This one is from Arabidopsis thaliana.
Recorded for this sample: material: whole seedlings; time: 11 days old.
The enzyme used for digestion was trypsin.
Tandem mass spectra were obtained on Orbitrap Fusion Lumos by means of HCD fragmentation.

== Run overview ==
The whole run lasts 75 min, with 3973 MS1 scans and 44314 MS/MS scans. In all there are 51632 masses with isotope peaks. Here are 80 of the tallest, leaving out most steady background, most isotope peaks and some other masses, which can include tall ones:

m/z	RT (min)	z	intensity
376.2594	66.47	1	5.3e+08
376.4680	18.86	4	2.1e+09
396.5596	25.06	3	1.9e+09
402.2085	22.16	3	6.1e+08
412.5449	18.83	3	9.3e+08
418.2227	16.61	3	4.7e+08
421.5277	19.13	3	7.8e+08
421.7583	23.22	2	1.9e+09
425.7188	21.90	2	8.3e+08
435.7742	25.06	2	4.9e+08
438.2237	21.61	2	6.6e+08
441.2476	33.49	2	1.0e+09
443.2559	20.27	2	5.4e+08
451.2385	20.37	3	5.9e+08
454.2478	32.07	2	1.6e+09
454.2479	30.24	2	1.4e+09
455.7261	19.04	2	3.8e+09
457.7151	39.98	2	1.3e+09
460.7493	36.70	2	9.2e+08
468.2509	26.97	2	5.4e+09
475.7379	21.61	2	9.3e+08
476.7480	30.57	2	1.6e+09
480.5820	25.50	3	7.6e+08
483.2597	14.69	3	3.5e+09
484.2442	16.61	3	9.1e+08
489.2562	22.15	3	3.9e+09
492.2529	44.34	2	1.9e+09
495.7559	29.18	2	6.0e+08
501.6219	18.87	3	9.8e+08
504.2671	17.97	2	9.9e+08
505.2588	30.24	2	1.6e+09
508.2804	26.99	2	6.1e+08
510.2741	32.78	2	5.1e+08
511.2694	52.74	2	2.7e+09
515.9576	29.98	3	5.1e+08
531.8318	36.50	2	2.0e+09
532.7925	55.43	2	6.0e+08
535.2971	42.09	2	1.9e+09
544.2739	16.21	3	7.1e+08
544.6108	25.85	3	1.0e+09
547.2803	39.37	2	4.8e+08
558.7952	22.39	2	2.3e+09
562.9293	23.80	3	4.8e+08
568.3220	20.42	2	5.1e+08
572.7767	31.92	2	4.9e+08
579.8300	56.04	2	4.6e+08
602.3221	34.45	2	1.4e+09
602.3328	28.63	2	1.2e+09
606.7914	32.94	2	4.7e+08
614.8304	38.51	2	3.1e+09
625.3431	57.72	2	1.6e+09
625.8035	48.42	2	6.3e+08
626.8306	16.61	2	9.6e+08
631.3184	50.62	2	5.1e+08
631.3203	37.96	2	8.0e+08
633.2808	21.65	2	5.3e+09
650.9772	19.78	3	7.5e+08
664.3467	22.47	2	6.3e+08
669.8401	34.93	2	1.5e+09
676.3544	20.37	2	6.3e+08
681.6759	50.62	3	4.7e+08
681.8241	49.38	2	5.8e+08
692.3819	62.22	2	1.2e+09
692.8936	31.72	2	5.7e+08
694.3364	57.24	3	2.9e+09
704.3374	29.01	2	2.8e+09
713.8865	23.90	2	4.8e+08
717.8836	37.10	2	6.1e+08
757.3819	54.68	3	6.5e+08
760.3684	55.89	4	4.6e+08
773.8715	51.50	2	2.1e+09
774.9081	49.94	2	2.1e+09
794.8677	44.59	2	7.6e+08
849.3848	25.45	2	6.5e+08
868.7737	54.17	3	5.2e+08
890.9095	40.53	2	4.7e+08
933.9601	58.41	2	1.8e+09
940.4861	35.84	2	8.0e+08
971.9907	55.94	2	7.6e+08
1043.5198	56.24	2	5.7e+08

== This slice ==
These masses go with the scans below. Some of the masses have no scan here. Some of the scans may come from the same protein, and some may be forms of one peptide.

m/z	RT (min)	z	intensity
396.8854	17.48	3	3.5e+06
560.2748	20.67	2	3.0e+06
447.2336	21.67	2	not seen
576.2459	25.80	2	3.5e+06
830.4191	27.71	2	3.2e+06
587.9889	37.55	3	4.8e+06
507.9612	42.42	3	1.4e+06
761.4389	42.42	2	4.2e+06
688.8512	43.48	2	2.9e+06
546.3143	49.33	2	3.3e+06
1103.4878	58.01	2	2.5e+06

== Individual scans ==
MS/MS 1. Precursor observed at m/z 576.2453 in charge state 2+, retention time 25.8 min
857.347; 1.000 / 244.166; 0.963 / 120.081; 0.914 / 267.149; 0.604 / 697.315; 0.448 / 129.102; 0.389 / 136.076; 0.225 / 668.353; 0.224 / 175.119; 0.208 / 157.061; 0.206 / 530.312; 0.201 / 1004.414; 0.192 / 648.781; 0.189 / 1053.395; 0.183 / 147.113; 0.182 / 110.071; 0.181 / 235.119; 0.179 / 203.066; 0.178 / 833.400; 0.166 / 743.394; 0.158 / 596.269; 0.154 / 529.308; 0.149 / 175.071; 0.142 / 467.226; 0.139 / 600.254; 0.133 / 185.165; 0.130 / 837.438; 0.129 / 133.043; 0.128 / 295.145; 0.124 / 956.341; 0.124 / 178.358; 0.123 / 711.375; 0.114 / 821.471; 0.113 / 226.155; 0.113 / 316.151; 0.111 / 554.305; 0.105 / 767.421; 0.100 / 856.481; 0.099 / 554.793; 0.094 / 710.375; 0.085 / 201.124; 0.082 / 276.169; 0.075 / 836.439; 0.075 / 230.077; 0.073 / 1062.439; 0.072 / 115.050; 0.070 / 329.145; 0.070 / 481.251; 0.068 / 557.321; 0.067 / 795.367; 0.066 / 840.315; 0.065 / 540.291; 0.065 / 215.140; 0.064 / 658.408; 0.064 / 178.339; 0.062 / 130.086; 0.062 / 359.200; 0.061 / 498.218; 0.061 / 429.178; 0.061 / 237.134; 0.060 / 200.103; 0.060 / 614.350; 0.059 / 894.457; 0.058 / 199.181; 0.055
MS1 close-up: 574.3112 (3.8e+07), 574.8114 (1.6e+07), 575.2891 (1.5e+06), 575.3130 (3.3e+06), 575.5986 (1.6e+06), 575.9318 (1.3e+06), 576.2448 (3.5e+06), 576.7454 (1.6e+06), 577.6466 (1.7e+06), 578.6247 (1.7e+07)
Candidates, best first:
1. FFC(cam)TEYER (very strong, 99%)
Annotation: imm F = 120.081, imm C(cam) = 133.043, imm Y = 136.076, y1 = 175.119, a2 = 267.149, b2 = 295.145, y6++ = 429.178, y3 = 467.226, y4 = 596.269, y5 = 697.315, y6-NH3 = 840.315, y6 = 857.347, y7 = 1004.414

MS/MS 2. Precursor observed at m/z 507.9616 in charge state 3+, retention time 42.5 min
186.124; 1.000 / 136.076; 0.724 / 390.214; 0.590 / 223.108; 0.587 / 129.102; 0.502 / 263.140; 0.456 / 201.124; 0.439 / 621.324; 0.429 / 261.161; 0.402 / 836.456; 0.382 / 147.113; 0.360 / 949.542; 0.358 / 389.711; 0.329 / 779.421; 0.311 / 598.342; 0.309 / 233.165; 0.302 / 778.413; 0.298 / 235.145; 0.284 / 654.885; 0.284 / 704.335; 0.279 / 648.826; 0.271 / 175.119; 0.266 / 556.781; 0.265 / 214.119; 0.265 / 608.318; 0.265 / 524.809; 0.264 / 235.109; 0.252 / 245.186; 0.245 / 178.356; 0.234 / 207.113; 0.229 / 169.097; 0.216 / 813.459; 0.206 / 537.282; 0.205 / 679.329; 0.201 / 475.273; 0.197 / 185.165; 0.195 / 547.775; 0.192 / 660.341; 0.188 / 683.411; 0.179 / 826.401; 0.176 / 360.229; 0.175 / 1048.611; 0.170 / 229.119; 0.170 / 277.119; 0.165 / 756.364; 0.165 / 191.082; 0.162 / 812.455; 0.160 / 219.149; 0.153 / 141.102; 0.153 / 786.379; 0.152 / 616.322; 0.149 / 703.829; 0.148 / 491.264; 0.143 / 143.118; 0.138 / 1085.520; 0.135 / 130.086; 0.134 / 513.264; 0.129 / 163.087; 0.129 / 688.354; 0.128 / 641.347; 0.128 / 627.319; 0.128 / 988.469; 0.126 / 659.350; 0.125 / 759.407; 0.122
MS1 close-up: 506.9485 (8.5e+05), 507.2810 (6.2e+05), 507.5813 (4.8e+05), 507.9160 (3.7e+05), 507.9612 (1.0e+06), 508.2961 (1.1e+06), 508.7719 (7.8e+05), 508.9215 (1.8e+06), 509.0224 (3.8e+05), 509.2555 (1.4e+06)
Candidates, best first:
1. NVLFVISKPDVYK (very strong, 99%)
Annotation: y1-H2O = 129.102, y1-NH3 = 130.086, imm Y = 136.076, y1 = 147.113, a2 = 186.124, b2 = 214.119, internal-VLF = 360.229, y8++ = 475.273, y9++ = 524.809, y10++ = 598.342, y5 = 621.324, y11++ = 654.885, y7 = 836.456, y8 = 949.542, y9 = 1048.611

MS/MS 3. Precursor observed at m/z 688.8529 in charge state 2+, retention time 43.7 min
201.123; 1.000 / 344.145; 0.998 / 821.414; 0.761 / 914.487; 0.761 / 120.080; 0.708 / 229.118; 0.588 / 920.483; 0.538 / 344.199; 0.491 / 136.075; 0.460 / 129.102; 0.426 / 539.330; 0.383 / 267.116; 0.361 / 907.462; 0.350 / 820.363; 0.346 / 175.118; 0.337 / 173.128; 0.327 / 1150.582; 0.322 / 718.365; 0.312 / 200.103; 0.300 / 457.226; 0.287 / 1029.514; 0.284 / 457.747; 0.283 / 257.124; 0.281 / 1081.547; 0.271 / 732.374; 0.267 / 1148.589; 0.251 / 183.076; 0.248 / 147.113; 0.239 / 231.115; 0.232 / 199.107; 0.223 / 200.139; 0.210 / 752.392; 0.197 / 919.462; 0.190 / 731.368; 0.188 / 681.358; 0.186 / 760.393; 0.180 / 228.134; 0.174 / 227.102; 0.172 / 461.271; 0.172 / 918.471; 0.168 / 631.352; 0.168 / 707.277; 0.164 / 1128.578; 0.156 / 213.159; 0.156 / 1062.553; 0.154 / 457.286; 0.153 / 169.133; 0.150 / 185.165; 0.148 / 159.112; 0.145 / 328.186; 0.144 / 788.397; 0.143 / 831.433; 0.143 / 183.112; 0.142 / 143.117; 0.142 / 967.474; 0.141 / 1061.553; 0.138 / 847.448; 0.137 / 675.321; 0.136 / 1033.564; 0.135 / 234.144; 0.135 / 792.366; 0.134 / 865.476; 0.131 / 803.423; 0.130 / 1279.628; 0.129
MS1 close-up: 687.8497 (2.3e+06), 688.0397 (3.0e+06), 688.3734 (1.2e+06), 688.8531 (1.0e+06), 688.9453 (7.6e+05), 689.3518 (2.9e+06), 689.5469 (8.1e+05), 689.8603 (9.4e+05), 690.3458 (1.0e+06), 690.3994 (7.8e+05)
Candidates, best first:
1. DIDLVMTQAGVSK (strong, 90%)
Annotation: y1-H2O = 129.102, y1 = 147.113, a2 = 201.123, internal-AGV = 228.134, b2 = 229.118, y2 = 234.144, internal-QAG = 257.124, internal-DLV = 328.186, b3 = 344.145, internal-LVM = 344.199, b4 = 457.226, y5 = 461.271, y12++ = 631.352, a7 = 760.393, b7 = 788.397, y8 = 821.414, y9 = 920.483, y10 = 1033.564, y11 = 1148.589

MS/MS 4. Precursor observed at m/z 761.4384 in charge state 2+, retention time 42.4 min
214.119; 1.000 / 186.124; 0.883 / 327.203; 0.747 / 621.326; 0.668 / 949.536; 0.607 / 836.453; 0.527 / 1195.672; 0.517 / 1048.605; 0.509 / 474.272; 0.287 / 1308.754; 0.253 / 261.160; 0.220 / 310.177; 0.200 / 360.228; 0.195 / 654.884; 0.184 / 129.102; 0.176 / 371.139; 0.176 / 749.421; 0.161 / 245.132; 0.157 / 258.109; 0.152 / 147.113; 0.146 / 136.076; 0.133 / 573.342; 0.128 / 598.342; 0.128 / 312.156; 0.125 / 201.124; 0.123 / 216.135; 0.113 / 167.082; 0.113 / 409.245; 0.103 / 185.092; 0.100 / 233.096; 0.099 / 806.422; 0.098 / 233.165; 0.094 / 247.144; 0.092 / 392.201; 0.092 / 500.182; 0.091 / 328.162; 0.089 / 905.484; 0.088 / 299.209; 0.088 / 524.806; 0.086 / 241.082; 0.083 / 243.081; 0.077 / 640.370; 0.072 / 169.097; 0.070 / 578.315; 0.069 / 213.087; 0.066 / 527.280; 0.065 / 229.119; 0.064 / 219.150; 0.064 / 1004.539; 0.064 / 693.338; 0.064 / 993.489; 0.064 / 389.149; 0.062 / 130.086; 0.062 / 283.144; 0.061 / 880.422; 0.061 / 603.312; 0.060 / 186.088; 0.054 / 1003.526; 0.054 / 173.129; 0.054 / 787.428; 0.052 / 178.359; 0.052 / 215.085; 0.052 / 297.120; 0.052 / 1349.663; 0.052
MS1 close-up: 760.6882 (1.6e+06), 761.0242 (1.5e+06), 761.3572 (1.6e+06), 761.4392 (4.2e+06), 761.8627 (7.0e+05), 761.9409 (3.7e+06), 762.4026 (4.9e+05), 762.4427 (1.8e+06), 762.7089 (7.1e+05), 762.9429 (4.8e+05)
The same neutral mass as scan 2, at another charge and at about the same time. The peaks in common include that scan's y1, y5, y7, y8, y9, y9++, y10++ and y11++.
Candidates, best first:
1. NVLFVISKPDVYK (very strong, 99%)
Annotation: y1-H2O = 129.102, y1-NH3 = 130.086, imm Y = 136.076, y1 = 147.113, internal-IS-CO = 173.129, internal-PD-CO = 185.092, a2 = 186.124, internal-IS = 201.124, internal-PD = 213.087, b2 = 214.119, internal-SK = 216.135, internal-FV-CO = 219.150, internal-LF-CO = 233.165, internal-FV = 247.144, internal-LF = 261.160, a3 = 299.209, y2 = 310.177, internal-PDV = 312.156, b3 = 327.203, internal-VLF = 360.228, y3 = 409.245, b4 = 474.272, y9++ = 524.806, b5 = 573.342, y10++ = 598.342, y5-H2O = 603.312, y5 = 621.326, y11++ = 654.884, y6 = 749.421, y7 = 836.453, y8 = 949.536, y9 = 1048.605, y10 = 1195.672, y11 = 1308.754

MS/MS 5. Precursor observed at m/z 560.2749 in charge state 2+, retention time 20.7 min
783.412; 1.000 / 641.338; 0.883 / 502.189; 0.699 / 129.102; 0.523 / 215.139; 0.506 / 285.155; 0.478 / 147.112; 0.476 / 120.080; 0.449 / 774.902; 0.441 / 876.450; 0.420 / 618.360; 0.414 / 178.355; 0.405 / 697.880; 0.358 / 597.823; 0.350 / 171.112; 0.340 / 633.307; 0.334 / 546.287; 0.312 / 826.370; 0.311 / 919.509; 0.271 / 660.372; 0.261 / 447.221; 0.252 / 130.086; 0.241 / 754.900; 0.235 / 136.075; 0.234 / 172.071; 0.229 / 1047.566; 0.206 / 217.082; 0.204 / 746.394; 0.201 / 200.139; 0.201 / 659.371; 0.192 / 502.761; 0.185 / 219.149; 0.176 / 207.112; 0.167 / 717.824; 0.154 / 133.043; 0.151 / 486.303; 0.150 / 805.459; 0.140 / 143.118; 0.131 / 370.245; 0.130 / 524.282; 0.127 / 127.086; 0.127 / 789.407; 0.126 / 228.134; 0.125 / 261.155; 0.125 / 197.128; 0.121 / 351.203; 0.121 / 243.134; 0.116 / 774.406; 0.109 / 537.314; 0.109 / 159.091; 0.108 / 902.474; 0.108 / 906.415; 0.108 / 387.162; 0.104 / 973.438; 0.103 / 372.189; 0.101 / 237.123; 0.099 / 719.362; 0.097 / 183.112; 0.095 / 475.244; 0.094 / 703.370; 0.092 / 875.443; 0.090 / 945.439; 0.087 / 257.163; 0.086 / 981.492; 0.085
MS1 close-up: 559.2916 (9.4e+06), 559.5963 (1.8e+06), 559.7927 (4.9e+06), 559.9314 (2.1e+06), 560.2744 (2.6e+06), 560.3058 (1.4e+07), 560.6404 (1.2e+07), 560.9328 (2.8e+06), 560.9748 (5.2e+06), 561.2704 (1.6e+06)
Candidates, best first:
1. DRDDPGLGFK (very strong, 99%)
Annotation: imm F = 120.080, y1-H2O = 129.102, y1-NH3 = 130.086, y1 = 147.112, internal-GLG = 228.134, y5++ = 261.155, y3 = 351.203, b3 = 387.162, b4 = 502.189, y9++ = 502.761, y6 = 618.360, b8 = 826.370, a9 = 945.439, b9 = 973.438
Probably co-isolated: IGNLSFQNYRPNKK/3 at m/z 560.31, with b2 = 171.112, b3 = 285.155, y4 = 486.303, y7 = 919.509, y8 = 1047.566

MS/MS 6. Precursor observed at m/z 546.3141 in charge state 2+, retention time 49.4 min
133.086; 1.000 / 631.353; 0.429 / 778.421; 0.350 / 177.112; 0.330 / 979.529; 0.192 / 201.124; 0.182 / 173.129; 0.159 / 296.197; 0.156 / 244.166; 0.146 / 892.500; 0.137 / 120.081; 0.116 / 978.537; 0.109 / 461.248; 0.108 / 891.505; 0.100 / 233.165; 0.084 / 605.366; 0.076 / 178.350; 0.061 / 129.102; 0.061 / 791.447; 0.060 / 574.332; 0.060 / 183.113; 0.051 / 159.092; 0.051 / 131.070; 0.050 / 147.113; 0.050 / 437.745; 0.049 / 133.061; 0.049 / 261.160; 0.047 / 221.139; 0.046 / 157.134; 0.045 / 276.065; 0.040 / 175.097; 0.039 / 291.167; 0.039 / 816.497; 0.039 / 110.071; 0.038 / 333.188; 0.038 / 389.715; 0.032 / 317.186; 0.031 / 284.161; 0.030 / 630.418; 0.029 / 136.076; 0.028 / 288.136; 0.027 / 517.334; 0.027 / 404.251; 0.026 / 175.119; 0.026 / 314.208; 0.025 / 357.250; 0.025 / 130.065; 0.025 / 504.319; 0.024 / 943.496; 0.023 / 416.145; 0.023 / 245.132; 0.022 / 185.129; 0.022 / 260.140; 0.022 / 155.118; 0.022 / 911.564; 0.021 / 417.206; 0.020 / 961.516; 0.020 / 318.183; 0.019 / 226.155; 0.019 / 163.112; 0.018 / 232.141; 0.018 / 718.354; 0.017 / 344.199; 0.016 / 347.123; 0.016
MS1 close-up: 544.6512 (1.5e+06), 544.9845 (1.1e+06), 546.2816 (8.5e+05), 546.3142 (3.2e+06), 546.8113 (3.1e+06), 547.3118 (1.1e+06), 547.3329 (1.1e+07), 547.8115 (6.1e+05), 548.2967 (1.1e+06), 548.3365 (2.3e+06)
Candidates, best first:
1. LSLFGIQTGR (very strong, 99%)
Annotation: imm F = 120.081, a2 = 173.129, y1 = 175.119, b2-H2O = 183.113, b2 = 201.124, y2 = 232.141, b3-H2O = 296.197, b3 = 314.208, internal-LFG = 318.183, y3 = 333.188, y7++ = 389.715, y8-NH3++ = 437.745, y4 = 461.248, y5 = 574.332, y6 = 631.353, y7 = 778.421, y8 = 891.505, y9-NH3 = 961.516, y9 = 978.537
Probably co-isolated: LSTWTFLPK/2 at m/z 546.81, with y1 = 147.113, y2 = 244.166, y3 = 357.250, y4 = 504.319, y5 = 605.366, y6 = 791.447, y7 = 892.500, y8 = 979.529

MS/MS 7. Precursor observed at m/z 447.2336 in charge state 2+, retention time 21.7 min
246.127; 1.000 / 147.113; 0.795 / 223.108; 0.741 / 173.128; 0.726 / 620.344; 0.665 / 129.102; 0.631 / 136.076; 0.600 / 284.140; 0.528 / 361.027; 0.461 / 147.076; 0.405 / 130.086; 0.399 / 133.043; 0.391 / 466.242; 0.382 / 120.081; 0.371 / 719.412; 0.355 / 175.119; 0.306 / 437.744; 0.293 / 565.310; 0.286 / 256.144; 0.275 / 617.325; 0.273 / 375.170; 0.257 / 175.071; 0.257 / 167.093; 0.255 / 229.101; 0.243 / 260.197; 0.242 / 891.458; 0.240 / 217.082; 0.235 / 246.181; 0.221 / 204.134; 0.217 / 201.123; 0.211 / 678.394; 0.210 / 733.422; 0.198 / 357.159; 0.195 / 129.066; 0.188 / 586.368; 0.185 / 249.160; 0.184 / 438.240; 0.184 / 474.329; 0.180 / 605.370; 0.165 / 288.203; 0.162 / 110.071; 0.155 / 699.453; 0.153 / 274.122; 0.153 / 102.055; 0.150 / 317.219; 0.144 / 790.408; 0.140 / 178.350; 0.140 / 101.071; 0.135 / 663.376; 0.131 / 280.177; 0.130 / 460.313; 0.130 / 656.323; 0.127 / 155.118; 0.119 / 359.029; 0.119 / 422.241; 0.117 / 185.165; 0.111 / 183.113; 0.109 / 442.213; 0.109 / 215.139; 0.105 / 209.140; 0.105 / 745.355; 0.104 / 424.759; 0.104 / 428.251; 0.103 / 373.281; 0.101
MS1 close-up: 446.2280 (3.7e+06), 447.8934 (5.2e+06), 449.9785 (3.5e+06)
Candidates, best first:
1. C(cam)LC(cam)TLVK (very strong, 99%)
Annotation: y1-H2O = 129.102, y1-NH3 = 130.086, a1 = 133.043, y1 = 147.113, a2 = 246.127, y2 = 246.181, b2 = 274.122, internal-LC(cam)T-H2O = 357.159, internal-LC(cam)T = 375.170, y4 = 460.313, y5 = 620.344, y6 = 733.422

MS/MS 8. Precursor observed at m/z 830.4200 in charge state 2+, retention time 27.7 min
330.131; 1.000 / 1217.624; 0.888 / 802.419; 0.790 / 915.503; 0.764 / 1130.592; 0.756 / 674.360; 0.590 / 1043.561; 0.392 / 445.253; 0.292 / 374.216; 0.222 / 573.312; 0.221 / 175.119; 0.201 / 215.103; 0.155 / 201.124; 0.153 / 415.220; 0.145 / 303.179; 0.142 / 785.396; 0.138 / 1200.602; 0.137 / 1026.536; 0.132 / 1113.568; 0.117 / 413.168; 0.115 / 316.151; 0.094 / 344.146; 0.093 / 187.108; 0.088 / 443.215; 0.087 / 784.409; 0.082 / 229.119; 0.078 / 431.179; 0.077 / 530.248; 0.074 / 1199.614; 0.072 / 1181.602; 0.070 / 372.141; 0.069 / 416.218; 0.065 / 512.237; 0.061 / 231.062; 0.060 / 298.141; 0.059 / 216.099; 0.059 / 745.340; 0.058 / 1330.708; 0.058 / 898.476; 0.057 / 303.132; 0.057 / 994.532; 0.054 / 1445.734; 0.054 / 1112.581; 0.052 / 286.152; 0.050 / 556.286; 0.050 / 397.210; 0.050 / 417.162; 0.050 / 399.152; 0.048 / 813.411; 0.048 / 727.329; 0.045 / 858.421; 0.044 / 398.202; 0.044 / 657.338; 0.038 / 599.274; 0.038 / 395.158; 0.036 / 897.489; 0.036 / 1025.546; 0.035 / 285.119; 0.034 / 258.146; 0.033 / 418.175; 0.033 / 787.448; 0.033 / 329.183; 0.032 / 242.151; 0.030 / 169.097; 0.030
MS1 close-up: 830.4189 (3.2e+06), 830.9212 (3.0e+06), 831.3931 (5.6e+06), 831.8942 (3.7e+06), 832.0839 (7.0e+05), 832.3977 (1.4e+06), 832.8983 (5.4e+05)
Candidates, best first:
1. VDDLSSQLQTQAAQR (very strong, 99%)
Annotation: y1 = 175.119, a2 = 187.108, internal-LS = 201.124, b2 = 215.103, internal-SQ = 216.099, internal-DL = 229.119, internal-DD = 231.062, internal-QL = 242.151, internal-SSQ-H2O = 285.119, y2-NH3 = 286.152, internal-DLS-H2O = 298.141, internal-SSQ = 303.132, y2 = 303.179, internal-DLS = 316.151, internal-SQL = 329.183, b3 = 330.131, internal-DDL = 344.146, y3 = 374.216, a4 = 415.220, internal-LSSQ = 416.218, internal-DDLS = 431.179, b4 = 443.215, y4 = 445.253, b5-H2O = 512.237, b5 = 530.248, y5-NH3 = 556.286, y5 = 573.312, b6-H2O = 599.274, y6-NH3 = 657.338, y6 = 674.360, b7-H2O = 727.329, b7 = 745.340, y7-H2O = 784.409, y7-NH3 = 785.396, y7 = 802.419, b8 = 858.421, y8-H2O = 897.489, y8-NH3 = 898.476, y8 = 915.503, y9-H2O = 1025.546, y9-NH3 = 1026.536, y9 = 1043.561, y10-H2O = 1112.581, y10-NH3 = 1113.568, y10 = 1130.592, y11-H2O = 1199.614, y11-NH3 = 1200.602, y11 = 1217.624, y12 = 1330.708, y13 = 1445.734

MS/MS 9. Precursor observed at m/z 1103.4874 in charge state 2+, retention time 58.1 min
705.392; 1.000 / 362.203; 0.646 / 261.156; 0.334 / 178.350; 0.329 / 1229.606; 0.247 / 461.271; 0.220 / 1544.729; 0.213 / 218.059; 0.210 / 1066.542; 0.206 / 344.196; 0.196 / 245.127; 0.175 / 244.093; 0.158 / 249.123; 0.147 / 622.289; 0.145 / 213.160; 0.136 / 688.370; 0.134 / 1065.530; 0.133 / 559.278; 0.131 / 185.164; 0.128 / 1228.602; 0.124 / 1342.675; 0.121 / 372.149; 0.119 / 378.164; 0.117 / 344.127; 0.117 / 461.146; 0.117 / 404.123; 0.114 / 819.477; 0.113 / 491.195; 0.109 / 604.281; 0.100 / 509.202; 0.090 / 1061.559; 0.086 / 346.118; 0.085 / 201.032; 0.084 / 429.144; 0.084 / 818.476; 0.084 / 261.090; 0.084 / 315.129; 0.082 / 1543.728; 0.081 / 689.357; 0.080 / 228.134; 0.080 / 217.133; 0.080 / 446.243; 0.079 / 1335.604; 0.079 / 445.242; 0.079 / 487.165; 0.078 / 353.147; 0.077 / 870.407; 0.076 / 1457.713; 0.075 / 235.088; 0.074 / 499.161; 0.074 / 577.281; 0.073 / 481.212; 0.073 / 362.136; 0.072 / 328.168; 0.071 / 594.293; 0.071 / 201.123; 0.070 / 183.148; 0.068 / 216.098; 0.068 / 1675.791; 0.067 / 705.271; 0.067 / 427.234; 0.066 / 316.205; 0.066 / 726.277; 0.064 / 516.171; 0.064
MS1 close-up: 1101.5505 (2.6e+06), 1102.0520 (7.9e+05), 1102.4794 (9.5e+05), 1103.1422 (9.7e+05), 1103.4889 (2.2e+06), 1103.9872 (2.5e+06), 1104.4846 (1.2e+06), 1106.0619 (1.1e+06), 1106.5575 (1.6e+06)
Candidates, best first:
1. GC(cam)QDAMSDLYSC(cam)LPFVTNK (very strong, 99%)
Annotation: b2 = 218.059, y2 = 261.156, internal-QDA = 315.129, y3-H2O = 344.196, b3 = 346.118, y3 = 362.203, internal-C(cam)QD = 404.123, internal-PFVT = 445.242, b4 = 461.146, y4 = 461.271, y6-NH3 = 688.370, y6 = 705.392, y7 = 818.476, y9 = 1065.530, y10 = 1228.602

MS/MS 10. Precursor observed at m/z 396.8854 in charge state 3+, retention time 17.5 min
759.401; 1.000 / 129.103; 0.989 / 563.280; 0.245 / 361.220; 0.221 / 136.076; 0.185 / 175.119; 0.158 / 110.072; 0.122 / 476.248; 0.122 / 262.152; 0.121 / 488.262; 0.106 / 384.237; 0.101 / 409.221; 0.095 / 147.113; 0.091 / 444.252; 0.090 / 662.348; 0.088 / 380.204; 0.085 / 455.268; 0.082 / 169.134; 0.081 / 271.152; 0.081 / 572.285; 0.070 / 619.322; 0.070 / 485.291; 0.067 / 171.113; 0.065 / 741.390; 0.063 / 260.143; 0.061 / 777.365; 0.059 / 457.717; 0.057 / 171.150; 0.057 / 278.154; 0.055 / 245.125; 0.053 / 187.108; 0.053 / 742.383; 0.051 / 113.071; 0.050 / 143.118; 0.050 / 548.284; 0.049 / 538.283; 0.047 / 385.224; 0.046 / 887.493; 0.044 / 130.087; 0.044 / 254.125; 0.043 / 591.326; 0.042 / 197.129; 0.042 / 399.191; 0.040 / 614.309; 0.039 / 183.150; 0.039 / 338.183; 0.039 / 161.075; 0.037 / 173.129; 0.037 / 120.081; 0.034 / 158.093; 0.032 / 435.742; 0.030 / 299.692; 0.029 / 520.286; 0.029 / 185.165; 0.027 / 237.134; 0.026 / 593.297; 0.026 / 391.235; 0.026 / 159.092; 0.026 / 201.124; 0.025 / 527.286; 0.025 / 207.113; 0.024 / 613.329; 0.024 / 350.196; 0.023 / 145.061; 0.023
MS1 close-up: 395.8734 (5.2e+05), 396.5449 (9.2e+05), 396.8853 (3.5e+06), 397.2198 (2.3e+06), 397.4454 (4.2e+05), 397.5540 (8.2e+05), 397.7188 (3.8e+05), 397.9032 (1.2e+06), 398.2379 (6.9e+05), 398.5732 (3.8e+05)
Candidates, best first:
1. LGMKPVSDVSR (very strong, 99%)
Annotation: a2 = 143.118, y1-NH3 = 158.093, internal-PV-CO = 169.134, b2 = 171.113, y1 = 175.119, internal-VS = 187.108, internal-PV = 197.129, b4-NH3++ = 207.113, y2-NH3 = 245.125, internal-MK = 260.143, y2 = 262.152, y3 = 361.220, y7++ = 380.204, internal-PVSD = 399.191, y8-NH3++ = 435.742, y8++ = 444.252, y4 = 476.248, y10++ = 538.283, y5 = 563.280, y6 = 662.348, y7-H2O = 741.390, y7 = 759.401, y8 = 887.493

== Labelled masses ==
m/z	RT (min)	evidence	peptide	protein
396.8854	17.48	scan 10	LGMKPVSDVSR	At1g33040
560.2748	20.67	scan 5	DRDDPGLGFK	LTPG22
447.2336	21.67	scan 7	C(cam)LC(cam)TLVK	LTPG22
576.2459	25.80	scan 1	FFC(cam)TEYER	RNA helicase (A0A178US90)
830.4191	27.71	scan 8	VDDLSSQLQTQAAQR	At1g33040
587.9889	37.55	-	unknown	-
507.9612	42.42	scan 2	NVLFVISKPDVYK	At1g33040
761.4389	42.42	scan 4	NVLFVISKPDVYK	At1g33040
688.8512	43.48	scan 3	DIDLVMTQAGVSK	At1g33040
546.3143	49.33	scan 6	LSLFGIQTGR	PER31
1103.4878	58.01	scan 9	GC(cam)QDAMSDLYSC(cam)LPFVTNK	LTPG22

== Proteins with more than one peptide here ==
- Scans 2, 3, 4, 8 and 10: 4 peptides of Nascent polypeptide-associated complex subunit alpha-like protein 5 (At1g33040, Q8LGC6). These scans cover residues 75-85, 93-105, 120-134 and 174-186 of its 209 residues.
- Scans 5, 7 and 9: 3 peptides of Non-specific lipid transfer protein GPI-anchored 22 (LTPG22, Q9M2G1). These scans cover residues 37-55 and 79-95 of its 177 residues.